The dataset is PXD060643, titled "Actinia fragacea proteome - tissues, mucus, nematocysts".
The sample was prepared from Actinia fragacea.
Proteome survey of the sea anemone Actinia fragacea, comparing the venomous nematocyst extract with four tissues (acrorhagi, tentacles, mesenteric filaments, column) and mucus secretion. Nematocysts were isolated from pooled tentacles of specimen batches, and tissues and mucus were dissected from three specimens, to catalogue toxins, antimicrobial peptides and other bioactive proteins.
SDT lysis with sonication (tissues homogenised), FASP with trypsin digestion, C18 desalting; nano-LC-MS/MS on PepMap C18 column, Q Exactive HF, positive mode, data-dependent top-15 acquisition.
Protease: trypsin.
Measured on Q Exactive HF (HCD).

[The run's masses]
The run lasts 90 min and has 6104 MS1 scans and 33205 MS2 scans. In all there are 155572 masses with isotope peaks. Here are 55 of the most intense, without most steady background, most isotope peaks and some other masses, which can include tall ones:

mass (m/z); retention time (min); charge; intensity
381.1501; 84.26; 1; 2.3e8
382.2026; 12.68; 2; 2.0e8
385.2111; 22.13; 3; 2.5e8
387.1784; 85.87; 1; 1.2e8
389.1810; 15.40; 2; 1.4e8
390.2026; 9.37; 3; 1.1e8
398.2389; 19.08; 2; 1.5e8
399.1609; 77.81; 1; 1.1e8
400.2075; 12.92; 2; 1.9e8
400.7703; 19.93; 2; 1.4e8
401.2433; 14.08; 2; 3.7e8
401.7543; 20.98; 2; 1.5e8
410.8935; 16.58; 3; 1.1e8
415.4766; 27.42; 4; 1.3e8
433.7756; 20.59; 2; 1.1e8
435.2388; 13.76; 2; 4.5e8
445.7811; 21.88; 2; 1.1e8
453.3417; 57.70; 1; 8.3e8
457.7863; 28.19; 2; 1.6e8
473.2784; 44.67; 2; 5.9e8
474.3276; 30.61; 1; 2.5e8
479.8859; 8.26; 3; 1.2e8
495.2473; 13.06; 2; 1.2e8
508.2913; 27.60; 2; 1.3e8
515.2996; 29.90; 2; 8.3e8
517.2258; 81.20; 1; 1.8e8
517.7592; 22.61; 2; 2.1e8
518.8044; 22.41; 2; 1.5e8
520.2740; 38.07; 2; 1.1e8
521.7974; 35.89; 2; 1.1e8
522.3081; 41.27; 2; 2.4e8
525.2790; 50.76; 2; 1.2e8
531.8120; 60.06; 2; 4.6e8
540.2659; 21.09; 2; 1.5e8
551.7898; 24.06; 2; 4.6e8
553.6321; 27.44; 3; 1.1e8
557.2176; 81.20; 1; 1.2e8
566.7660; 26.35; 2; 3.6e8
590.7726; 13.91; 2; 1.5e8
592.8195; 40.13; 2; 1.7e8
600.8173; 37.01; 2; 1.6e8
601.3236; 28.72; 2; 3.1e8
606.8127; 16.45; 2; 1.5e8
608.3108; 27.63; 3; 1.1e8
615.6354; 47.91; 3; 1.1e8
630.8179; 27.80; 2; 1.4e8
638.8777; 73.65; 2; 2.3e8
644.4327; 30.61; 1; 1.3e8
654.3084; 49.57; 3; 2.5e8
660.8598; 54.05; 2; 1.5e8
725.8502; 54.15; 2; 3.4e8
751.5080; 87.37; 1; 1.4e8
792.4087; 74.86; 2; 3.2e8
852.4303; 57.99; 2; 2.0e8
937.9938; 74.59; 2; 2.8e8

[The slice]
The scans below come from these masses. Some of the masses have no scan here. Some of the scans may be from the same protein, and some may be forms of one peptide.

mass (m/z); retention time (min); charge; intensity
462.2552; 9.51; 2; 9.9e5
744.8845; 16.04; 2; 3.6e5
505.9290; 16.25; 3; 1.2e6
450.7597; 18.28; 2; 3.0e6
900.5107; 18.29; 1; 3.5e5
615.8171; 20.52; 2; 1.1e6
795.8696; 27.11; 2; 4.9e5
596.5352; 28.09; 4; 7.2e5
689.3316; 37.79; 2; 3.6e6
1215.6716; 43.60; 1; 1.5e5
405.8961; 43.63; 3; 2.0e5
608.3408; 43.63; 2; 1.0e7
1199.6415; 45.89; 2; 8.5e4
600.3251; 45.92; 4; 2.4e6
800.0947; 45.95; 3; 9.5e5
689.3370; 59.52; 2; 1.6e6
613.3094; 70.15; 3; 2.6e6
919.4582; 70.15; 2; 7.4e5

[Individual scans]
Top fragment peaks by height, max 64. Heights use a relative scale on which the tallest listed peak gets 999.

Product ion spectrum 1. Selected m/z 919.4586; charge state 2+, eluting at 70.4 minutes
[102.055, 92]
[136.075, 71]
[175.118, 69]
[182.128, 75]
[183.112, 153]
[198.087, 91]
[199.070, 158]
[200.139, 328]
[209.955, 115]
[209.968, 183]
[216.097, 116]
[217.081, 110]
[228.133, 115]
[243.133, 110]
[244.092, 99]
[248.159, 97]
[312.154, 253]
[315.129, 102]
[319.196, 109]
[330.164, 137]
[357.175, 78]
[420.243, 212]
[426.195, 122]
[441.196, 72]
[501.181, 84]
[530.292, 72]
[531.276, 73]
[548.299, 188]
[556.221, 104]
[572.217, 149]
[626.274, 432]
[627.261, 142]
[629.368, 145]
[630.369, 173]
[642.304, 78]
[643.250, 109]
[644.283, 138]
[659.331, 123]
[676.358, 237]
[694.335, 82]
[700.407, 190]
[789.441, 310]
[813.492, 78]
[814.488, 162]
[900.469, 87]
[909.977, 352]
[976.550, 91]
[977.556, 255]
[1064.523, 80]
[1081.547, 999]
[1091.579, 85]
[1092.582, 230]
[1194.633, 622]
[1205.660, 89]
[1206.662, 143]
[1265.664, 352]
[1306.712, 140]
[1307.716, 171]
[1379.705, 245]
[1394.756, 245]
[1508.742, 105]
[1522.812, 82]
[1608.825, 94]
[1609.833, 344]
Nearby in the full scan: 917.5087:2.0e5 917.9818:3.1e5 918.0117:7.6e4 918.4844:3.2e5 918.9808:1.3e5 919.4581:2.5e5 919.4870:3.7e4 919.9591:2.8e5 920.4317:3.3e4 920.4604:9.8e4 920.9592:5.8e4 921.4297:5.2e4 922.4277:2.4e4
Assignment: ESLENALYELQQTATK
How sure: 0.99
Alternatives: none
Protein: Rootletin-like isoform X2 (LOC116290534, A0A6P8HLA1, Actinia tenebrosa)
Fragment matches: 1081.547 [y_9]; 1194.633 [y_10]; 626.274 [b_6-H2O]; 1265.664 [y_11]; 789.441 [y_7]; 312.154 [b_3-H2O]; 1379.705 [y_12]; 676.358 [y_6]; 420.243 [y_4]; 548.299 [y_5]; 199.070 [b_2-H2O]; 627.261 [b_6-NH3]; 644.283 [b_6]; 330.164 [b_3]; 659.331 [y_6-NH3]; 216.097 [int(EN-CO)]; 243.133 [int(LE)]; 217.081 [b_2]; 319.196 [y_3]; 1508.742 [y_13]; 556.221 [b_5-NH3]; 315.129 [int(ENA)]; 244.092 [int(EN)]; 248.159 [y_2]; 102.055 [a_1]; 900.469 [y_8-H2O]; 1064.523 [y_9-NH3]; 357.175 [int(LEN)]; 531.276 [y_5-NH3]; 530.292 [y_5-H2O]; 441.196 [b_4-H2O]; 136.075 [immonium Y]

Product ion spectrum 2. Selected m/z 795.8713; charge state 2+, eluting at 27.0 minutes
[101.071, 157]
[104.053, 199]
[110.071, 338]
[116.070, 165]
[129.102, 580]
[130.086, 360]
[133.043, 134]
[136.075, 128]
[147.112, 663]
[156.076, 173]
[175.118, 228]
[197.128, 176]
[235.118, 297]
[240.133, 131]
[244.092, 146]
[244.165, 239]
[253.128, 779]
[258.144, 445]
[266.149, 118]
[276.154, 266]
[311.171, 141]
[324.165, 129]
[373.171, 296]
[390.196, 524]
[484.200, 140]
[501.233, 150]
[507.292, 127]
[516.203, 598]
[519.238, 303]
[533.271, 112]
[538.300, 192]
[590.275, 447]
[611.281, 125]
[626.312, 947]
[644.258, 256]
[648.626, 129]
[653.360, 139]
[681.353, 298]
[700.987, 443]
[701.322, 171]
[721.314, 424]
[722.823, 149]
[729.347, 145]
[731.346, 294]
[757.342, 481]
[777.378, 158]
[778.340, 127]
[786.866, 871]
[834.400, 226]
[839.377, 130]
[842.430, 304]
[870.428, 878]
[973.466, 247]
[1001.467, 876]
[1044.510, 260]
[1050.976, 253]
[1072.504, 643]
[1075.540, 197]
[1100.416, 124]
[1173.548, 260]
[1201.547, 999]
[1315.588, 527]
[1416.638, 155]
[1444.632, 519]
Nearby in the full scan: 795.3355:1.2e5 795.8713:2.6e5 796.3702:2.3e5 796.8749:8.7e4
Assignment: ERDDQLLMAENEK
How sure: 0.99
Alternatives: none
Protein: Rootletin-like isoform X2 (LOC116290534, A0A6P8HLA1, Actinia tenebrosa)
Fragment matches: 1201.547 [b_10]; 870.428 [b_7]; 1001.467 [b_8]; 786.866 [precursor-H2O^2+]; 147.112 [y_1]; 1072.504 [b_9]; 516.203 [b_4]; 129.102 [y_1-H2O]; 1315.588 [b_11]; 390.196 [y_3]; 1444.632 [b_12]; 757.342 [b_6]; 590.275 [y_5]; 258.144 [y_2-H2O]; 721.314 [y_6]; 130.086 [y_1-NH3]; 842.430 [a_7]; 519.238 [y_4]; 373.171 [y_3-NH3]; 731.346 [y_12^2+]; 276.154 [y_2]; 1044.510 [a_9]; 1173.548 [y_10-NH3]; 644.258 [b_5]; 834.400 [y_7]; 104.053 [immonium M]; 1075.540 [y_9]; 101.071 [immonium Q]; 1416.638 [a_12]; 501.233 [b_8^2+]; 722.823 [b_12^2+]; 244.092 [int(DQ)]; 729.347 [a_6]

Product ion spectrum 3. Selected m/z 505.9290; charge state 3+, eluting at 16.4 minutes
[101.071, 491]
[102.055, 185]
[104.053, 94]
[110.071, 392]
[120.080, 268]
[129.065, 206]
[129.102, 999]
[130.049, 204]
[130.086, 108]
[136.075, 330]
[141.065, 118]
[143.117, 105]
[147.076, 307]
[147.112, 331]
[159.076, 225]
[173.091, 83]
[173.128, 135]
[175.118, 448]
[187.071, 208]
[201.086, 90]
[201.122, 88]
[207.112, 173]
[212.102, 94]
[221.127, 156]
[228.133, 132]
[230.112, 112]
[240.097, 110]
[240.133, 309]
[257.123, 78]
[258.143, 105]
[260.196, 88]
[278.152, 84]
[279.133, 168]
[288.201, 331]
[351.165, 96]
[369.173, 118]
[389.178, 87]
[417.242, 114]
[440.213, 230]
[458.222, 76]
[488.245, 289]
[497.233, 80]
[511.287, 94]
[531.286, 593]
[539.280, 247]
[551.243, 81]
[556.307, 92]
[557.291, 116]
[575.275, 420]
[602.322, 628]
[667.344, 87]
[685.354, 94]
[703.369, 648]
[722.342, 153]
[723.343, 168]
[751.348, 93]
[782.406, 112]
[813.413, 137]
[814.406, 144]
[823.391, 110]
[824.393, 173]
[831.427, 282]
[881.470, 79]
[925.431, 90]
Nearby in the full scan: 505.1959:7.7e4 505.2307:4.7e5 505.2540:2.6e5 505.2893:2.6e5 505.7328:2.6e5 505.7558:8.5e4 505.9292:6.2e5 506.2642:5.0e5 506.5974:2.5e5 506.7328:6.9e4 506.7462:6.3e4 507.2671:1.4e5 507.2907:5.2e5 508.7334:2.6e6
Assignment: EKEAVQQTANELR
How sure: 0.99
Alternatives: none
Protein: Rootletin-like isoform X2 (LOC116290534, A0A6P8HLA1, Actinia tenebrosa)
Fragment matches: 703.369 [y_6]; 602.322 [y_5]; 531.286 [y_4]; 101.071 [immonium Q]; 175.118 [y_1]; 288.201 [y_2]; 240.133 [b_2-H2O]; 831.427 [y_7]; 539.280 [b_5-H2O]; 440.213 [b_4-H2O]; 102.055 [a_1]; 814.406 [y_7-NH3]; 813.413 [b_7]; 369.173 [b_3-H2O]; 557.291 [b_5]; 417.242 [y_3]; 258.143 [b_2]; 685.354 [b_6]; 667.344 [b_6-H2O]; 458.222 [b_4]

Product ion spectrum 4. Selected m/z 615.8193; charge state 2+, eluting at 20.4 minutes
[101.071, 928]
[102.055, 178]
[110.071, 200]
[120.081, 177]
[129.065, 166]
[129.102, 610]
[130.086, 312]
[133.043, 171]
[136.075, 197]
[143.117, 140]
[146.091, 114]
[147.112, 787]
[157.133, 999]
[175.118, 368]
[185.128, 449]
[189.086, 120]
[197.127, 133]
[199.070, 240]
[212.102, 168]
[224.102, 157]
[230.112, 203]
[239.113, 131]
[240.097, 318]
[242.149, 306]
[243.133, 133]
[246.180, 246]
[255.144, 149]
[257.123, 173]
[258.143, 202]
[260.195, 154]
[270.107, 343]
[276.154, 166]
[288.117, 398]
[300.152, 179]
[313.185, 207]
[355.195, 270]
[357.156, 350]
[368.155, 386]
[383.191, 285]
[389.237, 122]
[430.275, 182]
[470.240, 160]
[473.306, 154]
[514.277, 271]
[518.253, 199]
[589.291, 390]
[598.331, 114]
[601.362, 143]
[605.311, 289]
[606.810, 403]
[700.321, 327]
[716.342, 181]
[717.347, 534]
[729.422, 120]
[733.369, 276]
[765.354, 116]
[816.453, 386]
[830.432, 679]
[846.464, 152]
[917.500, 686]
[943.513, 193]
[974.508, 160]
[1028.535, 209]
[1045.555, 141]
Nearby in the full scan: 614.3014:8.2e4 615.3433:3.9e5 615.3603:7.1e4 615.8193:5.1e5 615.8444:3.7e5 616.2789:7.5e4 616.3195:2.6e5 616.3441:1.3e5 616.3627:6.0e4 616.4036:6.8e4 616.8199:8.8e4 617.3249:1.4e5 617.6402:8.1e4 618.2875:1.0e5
Assignment: ESALLQANQEK
How sure: 0.99
Alternatives: none
Protein: Rootletin-like isoform X2 (LOC116290534, A0A6P8HLA1, Actinia tenebrosa)
Fragment matches: 101.071 [immonium Q]; 147.112 [y_1]; 830.432 [y_7]; 129.102 [y_1-H2O]; 717.347 [y_6]; 606.810 [precursor-H2O^2+]; 288.117 [b_3]; 589.291 [y_5]; 270.107 [b_3-H2O]; 700.321 [y_6-NH3]; 130.086 [y_1-NH3]; 383.191 [b_4-H2O]; 199.070 [b_2-H2O]; 313.185 [int(LQA)]; 258.143 [y_2-H2O]; 518.253 [y_4]; 943.513 [y_8]; 102.055 [a_1]; 276.154 [y_2]; 189.086 [a_2]

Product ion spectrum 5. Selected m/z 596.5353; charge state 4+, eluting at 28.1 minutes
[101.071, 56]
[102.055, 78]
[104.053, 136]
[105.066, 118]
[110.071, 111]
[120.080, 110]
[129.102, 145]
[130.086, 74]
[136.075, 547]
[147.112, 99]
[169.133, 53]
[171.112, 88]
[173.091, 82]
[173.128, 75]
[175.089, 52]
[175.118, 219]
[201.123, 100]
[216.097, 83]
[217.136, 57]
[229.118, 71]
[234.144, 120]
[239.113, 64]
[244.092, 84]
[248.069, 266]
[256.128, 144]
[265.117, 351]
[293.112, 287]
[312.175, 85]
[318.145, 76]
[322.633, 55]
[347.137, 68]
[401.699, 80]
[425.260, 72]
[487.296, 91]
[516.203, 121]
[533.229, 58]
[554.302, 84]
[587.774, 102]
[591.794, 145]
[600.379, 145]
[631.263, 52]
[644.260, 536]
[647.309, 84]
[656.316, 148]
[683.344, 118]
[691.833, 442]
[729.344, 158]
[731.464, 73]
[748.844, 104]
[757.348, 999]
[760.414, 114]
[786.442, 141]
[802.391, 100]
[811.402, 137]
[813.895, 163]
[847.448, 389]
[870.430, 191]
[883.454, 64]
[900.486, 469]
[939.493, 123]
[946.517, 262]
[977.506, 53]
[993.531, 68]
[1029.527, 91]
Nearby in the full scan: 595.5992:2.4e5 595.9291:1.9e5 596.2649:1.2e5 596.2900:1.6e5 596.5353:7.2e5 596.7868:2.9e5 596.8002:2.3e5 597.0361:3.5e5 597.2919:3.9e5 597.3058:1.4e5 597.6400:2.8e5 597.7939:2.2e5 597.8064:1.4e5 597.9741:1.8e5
Compared with scan 2, this peptide measures about 792.38 Da heavier. Shared peaks include scan 2's b_4, b_5, b_6 and b_7. Moved by the same mass: that scan's y_1 to 939.493 (y_7 here).
Assignment: ERDDQLLMAENEKQEELHR
How sure: 0.99
Alternatives: none
Protein: Rootletin-like isoform X2 (LOC116290534, A0A6P8HLA1, Actinia tenebrosa)
Fragment matches: 757.348 [b_6]; 644.260 [b_5]; 691.833 [y_11^2+]; 175.118 [y_1]; 870.430 [b_7]; 813.895 [y_13^2+]; 656.316 [y_10^2+]; 591.794 [y_9^2+]; 811.402 [y_6]; 104.053 [immonium M]; 939.493 [y_7]; 516.203 [b_4]; 683.344 [y_5]; 110.071 [immonium H]; 748.844 [y_12-NH3^2+]; 312.175 [y_2]; 554.302 [y_4]; 647.309 [y_10-H2O^2+]; 244.092 [int(DQ)]; 216.097 [int(DQ-CO)]; 102.055 [a_1]; 425.260 [y_3]; 101.071 [immonium Q]; 322.633 [b_5^2+]

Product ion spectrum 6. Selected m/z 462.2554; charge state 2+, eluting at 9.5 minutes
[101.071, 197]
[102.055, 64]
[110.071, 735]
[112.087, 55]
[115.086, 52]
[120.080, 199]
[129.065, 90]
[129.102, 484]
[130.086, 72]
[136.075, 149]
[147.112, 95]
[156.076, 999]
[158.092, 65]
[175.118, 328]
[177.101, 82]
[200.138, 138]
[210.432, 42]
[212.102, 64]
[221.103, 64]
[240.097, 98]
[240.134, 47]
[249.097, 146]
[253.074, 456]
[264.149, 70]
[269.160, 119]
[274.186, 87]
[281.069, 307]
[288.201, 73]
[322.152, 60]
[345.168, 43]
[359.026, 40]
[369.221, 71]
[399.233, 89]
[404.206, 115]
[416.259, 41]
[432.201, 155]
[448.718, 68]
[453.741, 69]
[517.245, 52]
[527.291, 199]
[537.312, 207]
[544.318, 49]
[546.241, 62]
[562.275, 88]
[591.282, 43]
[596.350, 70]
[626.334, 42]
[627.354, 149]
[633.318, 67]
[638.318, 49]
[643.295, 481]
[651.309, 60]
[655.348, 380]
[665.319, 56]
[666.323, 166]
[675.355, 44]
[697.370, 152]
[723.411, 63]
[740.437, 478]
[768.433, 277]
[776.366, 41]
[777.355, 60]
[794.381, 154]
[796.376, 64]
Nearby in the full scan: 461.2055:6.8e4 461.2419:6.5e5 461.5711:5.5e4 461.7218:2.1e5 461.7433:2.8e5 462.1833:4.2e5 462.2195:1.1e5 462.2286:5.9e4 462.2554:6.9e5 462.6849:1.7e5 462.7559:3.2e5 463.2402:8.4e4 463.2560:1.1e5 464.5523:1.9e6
Assignment: RELQQLH
How sure: 0.40
Alternatives: REIQQLH [0.40]
The sequence fits with Ile and with Leu.
Protein: Rootletin-like isoform X2 (LOC116290534, A0A6P8HLA1, Actinia tenebrosa), if the peptide is right
Fragment matches (top candidate): 156.076 [y_1]; 110.071 [immonium H]; 740.437 [a_6]; 655.348 [b_5]; 768.433 [b_6]; 527.291 [b_4]; 101.071 [immonium Q]; 627.354 [a_5]; 269.160 [y_2]; 399.233 [b_3]; 264.149 [b_4^2+]; 453.741 [precursor-NH3^2+]; 102.055 [immonium E]; 112.087 [immonium R-NH3]; 638.318 [b_5-NH3]

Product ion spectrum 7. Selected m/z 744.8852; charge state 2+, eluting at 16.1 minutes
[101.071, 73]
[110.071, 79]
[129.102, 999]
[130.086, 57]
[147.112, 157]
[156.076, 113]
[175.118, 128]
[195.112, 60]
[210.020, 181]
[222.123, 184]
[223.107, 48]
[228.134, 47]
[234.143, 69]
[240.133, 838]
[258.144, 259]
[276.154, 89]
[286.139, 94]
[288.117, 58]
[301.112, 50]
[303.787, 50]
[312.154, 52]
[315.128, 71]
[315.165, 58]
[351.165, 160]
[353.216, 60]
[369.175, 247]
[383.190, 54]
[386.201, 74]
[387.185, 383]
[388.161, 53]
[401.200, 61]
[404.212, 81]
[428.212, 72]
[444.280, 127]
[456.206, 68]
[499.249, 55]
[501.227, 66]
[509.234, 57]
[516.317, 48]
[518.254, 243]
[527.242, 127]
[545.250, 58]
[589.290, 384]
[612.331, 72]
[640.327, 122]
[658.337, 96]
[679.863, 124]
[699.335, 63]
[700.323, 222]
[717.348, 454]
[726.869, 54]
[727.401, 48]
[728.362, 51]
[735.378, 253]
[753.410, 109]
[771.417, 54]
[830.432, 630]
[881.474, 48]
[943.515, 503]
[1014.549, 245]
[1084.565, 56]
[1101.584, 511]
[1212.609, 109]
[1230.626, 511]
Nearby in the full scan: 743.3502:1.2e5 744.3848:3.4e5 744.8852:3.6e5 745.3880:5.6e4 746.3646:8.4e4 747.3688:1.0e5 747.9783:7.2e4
Assignment: EKESALLQANQEK isolated at M+1
How sure: 0.99
Alternatives: none
Protein: Rootletin-like isoform X2 (LOC116290534, A0A6P8HLA1, Actinia tenebrosa)
Fragment matches: 129.102 [y_1-H2O]; 240.133 [b_2-H2O]; 830.432 [y_7]; 1101.584 [y_10]; 1230.626 [y_11]; 943.515 [y_8]; 717.348 [y_6]; 589.290 [y_5]; 387.185 [b_3]; 258.144 [b_2]; 735.378 [precursor-H2O^2+]; 369.175 [b_3-H2O]; 1014.549 [y_9]; 518.254 [y_4]; 700.323 [y_6-NH3]; 147.112 [y_1]; 527.242 [b_5-H2O]; 679.863 [y_12^2+]; 640.327 [b_6-H2O]; 1212.609 [b_11]; 753.410 [b_7-H2O]; 658.337 [b_6]; 276.154 [y_2]; 404.212 [y_3]; 386.201 [y_3-H2O]; 101.071 [immonium Q]; 456.206 [b_4-H2O]; 501.227 [y_4-NH3]; 699.335 [y_6-H2O]; 401.200 [int(ESAL)]; 545.250 [b_5]; 288.117 [int(ESA)]; 130.086 [y_1-NH3]; 1084.565 [b_10]; 771.417 [b_7]; 881.474 [b_8-H2O]

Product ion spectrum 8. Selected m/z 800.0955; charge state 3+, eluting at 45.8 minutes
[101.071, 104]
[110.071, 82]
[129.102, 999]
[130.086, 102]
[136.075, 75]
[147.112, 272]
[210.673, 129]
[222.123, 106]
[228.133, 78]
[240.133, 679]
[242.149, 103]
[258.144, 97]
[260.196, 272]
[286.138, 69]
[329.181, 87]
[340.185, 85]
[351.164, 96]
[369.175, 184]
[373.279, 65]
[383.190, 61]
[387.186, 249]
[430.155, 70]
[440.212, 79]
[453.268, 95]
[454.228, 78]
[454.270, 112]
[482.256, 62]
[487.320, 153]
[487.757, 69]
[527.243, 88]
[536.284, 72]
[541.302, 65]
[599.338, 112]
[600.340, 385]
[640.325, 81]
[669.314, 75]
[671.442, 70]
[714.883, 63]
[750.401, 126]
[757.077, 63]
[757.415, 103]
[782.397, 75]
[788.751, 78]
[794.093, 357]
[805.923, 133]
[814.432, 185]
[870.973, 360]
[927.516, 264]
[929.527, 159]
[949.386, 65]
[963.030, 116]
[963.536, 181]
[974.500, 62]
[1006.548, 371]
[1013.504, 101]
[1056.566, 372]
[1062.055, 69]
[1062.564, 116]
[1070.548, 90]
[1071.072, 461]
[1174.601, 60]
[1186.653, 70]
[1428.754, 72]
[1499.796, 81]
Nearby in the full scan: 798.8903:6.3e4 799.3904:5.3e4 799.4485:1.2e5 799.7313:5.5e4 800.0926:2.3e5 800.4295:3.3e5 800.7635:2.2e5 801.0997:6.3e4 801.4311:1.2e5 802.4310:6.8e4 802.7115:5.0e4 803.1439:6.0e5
Assignment: EKESALLQANQEKEEAINILK
How sure: 0.99
Alternatives: none
Protein: Rootletin-like isoform X2 (LOC116290534, A0A6P8HLA1, Actinia tenebrosa)
Fragment matches: 129.102 [y_1-H2O]; 240.133 [b_2-H2O]; 1071.072 [y_19^2+]; 1006.548 [y_18^2+]; 870.973 [y_15^2+]; 794.093 [precursor-H2O^3+]; 147.112 [y_1]; 260.196 [y_2]; 927.516 [y_16^2+]; 387.186 [b_3]; 814.432 [y_14^2+]; 369.175 [b_3-H2O]; 963.536 [y_17^2+ M+1]; 929.527 [y_8]; 487.320 [y_4]; 805.923 [y_14-NH3^2+]; 750.401 [y_13^2+]; 1062.564 [y_19-NH3^2+]; 963.030 [y_17^2+]; 101.071 [immonium Q]; 757.415 [y_20^3+ M+1]; 242.149 [int(LQ)]; 130.086 [y_1-NH3]; 1013.504 [b_18^2+]; 258.144 [b_2]; 527.243 [b_5-H2O]; 1499.796 [y_13]; 640.325 [b_6-H2O]; 228.133 [int(IN)]; 1428.754 [y_12]; 671.442 [y_6]; 1186.653 [y_10]; 373.279 [y_3]; 714.883 [y_12^2+]; 757.077 [y_20^3+]

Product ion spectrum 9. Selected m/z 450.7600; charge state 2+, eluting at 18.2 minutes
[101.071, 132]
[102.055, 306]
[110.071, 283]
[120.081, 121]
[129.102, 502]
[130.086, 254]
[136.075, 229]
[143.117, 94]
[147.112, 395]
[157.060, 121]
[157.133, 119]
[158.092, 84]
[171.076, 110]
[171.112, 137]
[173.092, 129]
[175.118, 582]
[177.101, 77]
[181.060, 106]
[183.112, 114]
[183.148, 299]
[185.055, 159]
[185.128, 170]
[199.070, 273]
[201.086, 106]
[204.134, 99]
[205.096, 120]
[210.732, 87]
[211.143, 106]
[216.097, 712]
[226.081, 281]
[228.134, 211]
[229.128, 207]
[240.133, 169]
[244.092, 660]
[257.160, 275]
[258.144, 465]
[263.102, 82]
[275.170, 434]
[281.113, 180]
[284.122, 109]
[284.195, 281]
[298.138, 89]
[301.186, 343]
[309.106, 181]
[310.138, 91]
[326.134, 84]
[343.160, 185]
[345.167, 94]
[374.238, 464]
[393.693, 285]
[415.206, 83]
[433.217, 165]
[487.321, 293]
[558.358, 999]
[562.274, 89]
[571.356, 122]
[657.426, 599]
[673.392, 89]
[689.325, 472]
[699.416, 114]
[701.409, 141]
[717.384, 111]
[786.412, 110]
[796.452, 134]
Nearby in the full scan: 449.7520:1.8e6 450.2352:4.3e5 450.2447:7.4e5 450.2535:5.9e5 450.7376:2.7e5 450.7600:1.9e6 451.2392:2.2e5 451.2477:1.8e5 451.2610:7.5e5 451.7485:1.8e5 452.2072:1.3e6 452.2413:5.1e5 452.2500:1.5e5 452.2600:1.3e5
Assignment: NEVALVQK
How sure: 0.99
Alternatives: none
Protein: Rootletin-like isoform X2 (LOC116290534, A0A6P8HLA1, Actinia tenebrosa)
Fragment matches: 558.358 [y_5]; 216.097 [a_2]; 244.092 [b_2]; 657.426 [y_6]; 129.102 [y_1-H2O]; 258.144 [y_2-NH3]; 374.238 [y_3]; 275.170 [y_2]; 147.112 [y_1]; 102.055 [immonium E]; 487.321 [y_4]; 226.081 [b_2-H2O]; 284.195 [int(VAL)]; 257.160 [y_2-H2O]; 130.086 [y_1-NH3]; 343.160 [b_3]; 101.071 [immonium Q]; 326.134 [b_3-NH3]

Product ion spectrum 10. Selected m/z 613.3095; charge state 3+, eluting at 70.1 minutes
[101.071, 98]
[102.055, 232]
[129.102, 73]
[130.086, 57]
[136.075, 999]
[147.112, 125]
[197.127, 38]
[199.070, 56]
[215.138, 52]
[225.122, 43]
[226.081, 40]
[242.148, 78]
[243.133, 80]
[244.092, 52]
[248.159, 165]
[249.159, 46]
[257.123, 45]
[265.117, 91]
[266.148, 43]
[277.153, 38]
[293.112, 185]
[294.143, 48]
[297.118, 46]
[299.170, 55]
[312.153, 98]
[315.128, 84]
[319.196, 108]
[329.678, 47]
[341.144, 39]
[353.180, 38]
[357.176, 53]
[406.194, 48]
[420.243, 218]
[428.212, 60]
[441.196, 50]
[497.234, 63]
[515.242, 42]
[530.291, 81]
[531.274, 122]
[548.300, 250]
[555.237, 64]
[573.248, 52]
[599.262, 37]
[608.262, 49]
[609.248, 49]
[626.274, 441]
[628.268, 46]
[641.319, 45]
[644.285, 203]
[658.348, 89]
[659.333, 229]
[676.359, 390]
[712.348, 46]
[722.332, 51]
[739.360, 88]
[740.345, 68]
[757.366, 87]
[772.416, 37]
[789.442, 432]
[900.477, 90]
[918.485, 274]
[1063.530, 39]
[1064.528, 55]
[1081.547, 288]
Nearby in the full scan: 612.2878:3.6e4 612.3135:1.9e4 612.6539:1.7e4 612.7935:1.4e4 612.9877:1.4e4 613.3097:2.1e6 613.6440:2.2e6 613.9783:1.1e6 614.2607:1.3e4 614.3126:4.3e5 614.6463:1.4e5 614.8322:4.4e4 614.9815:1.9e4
Same neutral mass as scan 1, at another charge and at about the same time. Recurring here: scan 1's b_6, y_2, y_3, y_4, y_5, y_6, y_7 and y_9.
Assignment: ESLENALYELQQTATK
How sure: 0.99
Alternatives: none
Protein: Rootletin-like isoform X2 (LOC116290534, A0A6P8HLA1, Actinia tenebrosa)
Fragment matches: 136.075 [immonium Y]; 626.274 [b_6-H2O]; 789.442 [y_7]; 676.359 [y_6]; 1081.547 [y_9]; 918.485 [y_8]; 548.300 [y_5]; 102.055 [a_1]; 659.333 [y_6-NH3]; 420.243 [y_4]; 644.285 [b_6]; 293.112 [int(YE)]; 248.159 [y_2]; 147.112 [y_1]; 531.274 [y_5-NH3]; 319.196 [y_3]; 312.153 [b_3-H2O]; 101.071 [immonium Q]; 265.117 [int(YE-CO)]; 900.477 [y_8-H2O]; 658.348 [y_6-H2O]; 739.360 [b_7-H2O]; 757.366 [b_7]; 315.128 [int(ENA)]; 530.291 [y_5-H2O]; 243.133 [int(LE)]; 242.148 [int(LQ)]; 129.102 [y_1-H2O]; 740.345 [b_7-NH3]; 555.237 [b_5-H2O]; 428.212 [int(LENA)]; 130.086 [y_1-NH3]; 199.070 [b_2-H2O]; 299.170 [int(NAL)]; 1064.528 [y_9-NH3]; 357.176 [int(LEN)]; 244.092 [int(EN)]; 215.138 [int(LE-CO)]; 573.248 [b_5]; 441.196 [b_4-H2O]; 406.194 [int(LYE)]; 329.678 [y_6-H2O^2+]; 297.118 [int(ENA-H2O)]; 249.159 [int(LY-CO)]; 257.123 [int(QQ)]; 225.122 [int(LE-H2O)]; 226.081 [int(EN-H2O)]; 1063.530 [y_9-H2O]; 277.153 [int(LY)]; 772.416 [y_7-NH3]

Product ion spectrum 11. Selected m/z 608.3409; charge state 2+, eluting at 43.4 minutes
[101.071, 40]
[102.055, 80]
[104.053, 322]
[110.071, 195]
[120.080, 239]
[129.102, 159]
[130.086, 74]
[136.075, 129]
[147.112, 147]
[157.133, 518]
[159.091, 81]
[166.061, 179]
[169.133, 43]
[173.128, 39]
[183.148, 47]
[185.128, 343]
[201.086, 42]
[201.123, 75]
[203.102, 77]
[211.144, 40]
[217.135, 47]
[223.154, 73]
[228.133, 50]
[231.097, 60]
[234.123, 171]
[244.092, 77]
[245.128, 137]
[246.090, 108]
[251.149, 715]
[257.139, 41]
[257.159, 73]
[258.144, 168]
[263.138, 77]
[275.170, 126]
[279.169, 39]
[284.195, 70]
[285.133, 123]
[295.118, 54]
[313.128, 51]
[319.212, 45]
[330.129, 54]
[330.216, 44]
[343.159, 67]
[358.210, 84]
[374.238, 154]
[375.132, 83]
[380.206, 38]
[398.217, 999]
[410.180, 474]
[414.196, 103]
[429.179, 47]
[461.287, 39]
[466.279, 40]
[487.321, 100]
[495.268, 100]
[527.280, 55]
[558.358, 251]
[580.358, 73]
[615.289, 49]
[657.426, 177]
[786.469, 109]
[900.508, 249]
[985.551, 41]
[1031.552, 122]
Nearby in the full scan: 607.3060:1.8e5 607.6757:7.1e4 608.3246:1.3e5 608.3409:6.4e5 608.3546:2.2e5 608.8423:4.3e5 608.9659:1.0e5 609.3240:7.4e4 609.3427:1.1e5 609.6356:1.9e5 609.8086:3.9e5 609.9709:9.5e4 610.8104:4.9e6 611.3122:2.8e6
Compared with scan 9, this peptide measures about 315.16 Da heavier. Shared peaks include scan 9's y_1, y_2, y_3, y_4, y_5 and y_6.
Assignment: ALMNEVALVQK
How sure: 0.99
Alternatives: none
Protein: Rootletin-like isoform X2 (LOC116290534, A0A6P8HLA1, Actinia tenebrosa)
Fragment matches: 157.133 [a_2]; 185.128 [b_2]; 104.053 [immonium M]; 558.358 [y_5]; 900.508 [y_8]; 657.426 [y_6]; 258.144 [y_2-NH3]; 129.102 [y_1-H2O]; 374.238 [y_3]; 147.112 [y_1]; 275.170 [y_2]; 1031.552 [y_9]; 786.469 [y_7]; 414.196 [int(NEVA)]; 487.321 [y_4]; 375.132 [int(MNE)]; 102.055 [immonium E]; 130.086 [y_1-NH3]; 257.159 [y_2-H2O]; 284.195 [int(VAL)]; 343.159 [int(NEV)]; 101.071 [immonium Q]

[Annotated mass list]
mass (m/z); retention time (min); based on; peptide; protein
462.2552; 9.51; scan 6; RELQQLH (only a guess); Rootletin-like isoform X2 (A0A6P8HLA1), if the peptide is right
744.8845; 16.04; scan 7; EKESALLQANQEK isolated at M+1; Rootletin-like isoform X2 (A0A6P8HLA1)
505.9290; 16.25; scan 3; EKEAVQQTANELR; Rootletin-like isoform X2 (A0A6P8HLA1)
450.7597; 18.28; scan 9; NEVALVQK; Rootletin-like isoform X2 (A0A6P8HLA1)
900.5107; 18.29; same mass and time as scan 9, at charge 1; NEVALVQK; Rootletin-like isoform X2 (A0A6P8HLA1)
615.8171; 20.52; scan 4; ESALLQANQEK; Rootletin-like isoform X2 (A0A6P8HLA1)
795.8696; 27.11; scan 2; ERDDQLLMAENEK; Rootletin-like isoform X2 (A0A6P8HLA1)
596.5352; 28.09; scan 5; ERDDQLLMAENEKQEELHR; Rootletin-like isoform X2 (A0A6P8HLA1)
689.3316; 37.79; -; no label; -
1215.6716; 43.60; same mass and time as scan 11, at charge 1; ALMNEVALVQK; Rootletin-like isoform X2 (A0A6P8HLA1)
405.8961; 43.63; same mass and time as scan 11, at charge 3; ALMNEVALVQK; Rootletin-like isoform X2 (A0A6P8HLA1)
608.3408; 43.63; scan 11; ALMNEVALVQK; Rootletin-like isoform X2 (A0A6P8HLA1)
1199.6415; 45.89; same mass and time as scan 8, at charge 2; EKESALLQANQEKEEAINILK; Rootletin-like isoform X2 (A0A6P8HLA1)
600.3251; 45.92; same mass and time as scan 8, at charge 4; EKESALLQANQEKEEAINILK; Rootletin-like isoform X2 (A0A6P8HLA1)
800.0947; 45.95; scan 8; EKESALLQANQEKEEAINILK; Rootletin-like isoform X2 (A0A6P8HLA1)
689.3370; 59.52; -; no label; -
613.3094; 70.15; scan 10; ESLENALYELQQTATK; Rootletin-like isoform X2 (A0A6P8HLA1)
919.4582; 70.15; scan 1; ESLENALYELQQTATK; Rootletin-like isoform X2 (A0A6P8HLA1)

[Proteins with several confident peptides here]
- Scans 1, 2, 3, 4, 5, 7, 8, 9, 10 and 11: 9 peptides of Rootletin-like isoform X2 (LOC116290534, A0A6P8HLA1, Actinia tenebrosa). These scans cover residues 936-951, 1030-1050, 1066-1095 and 1240-1252 of its 2150 residues. Scan 6 may belong here too.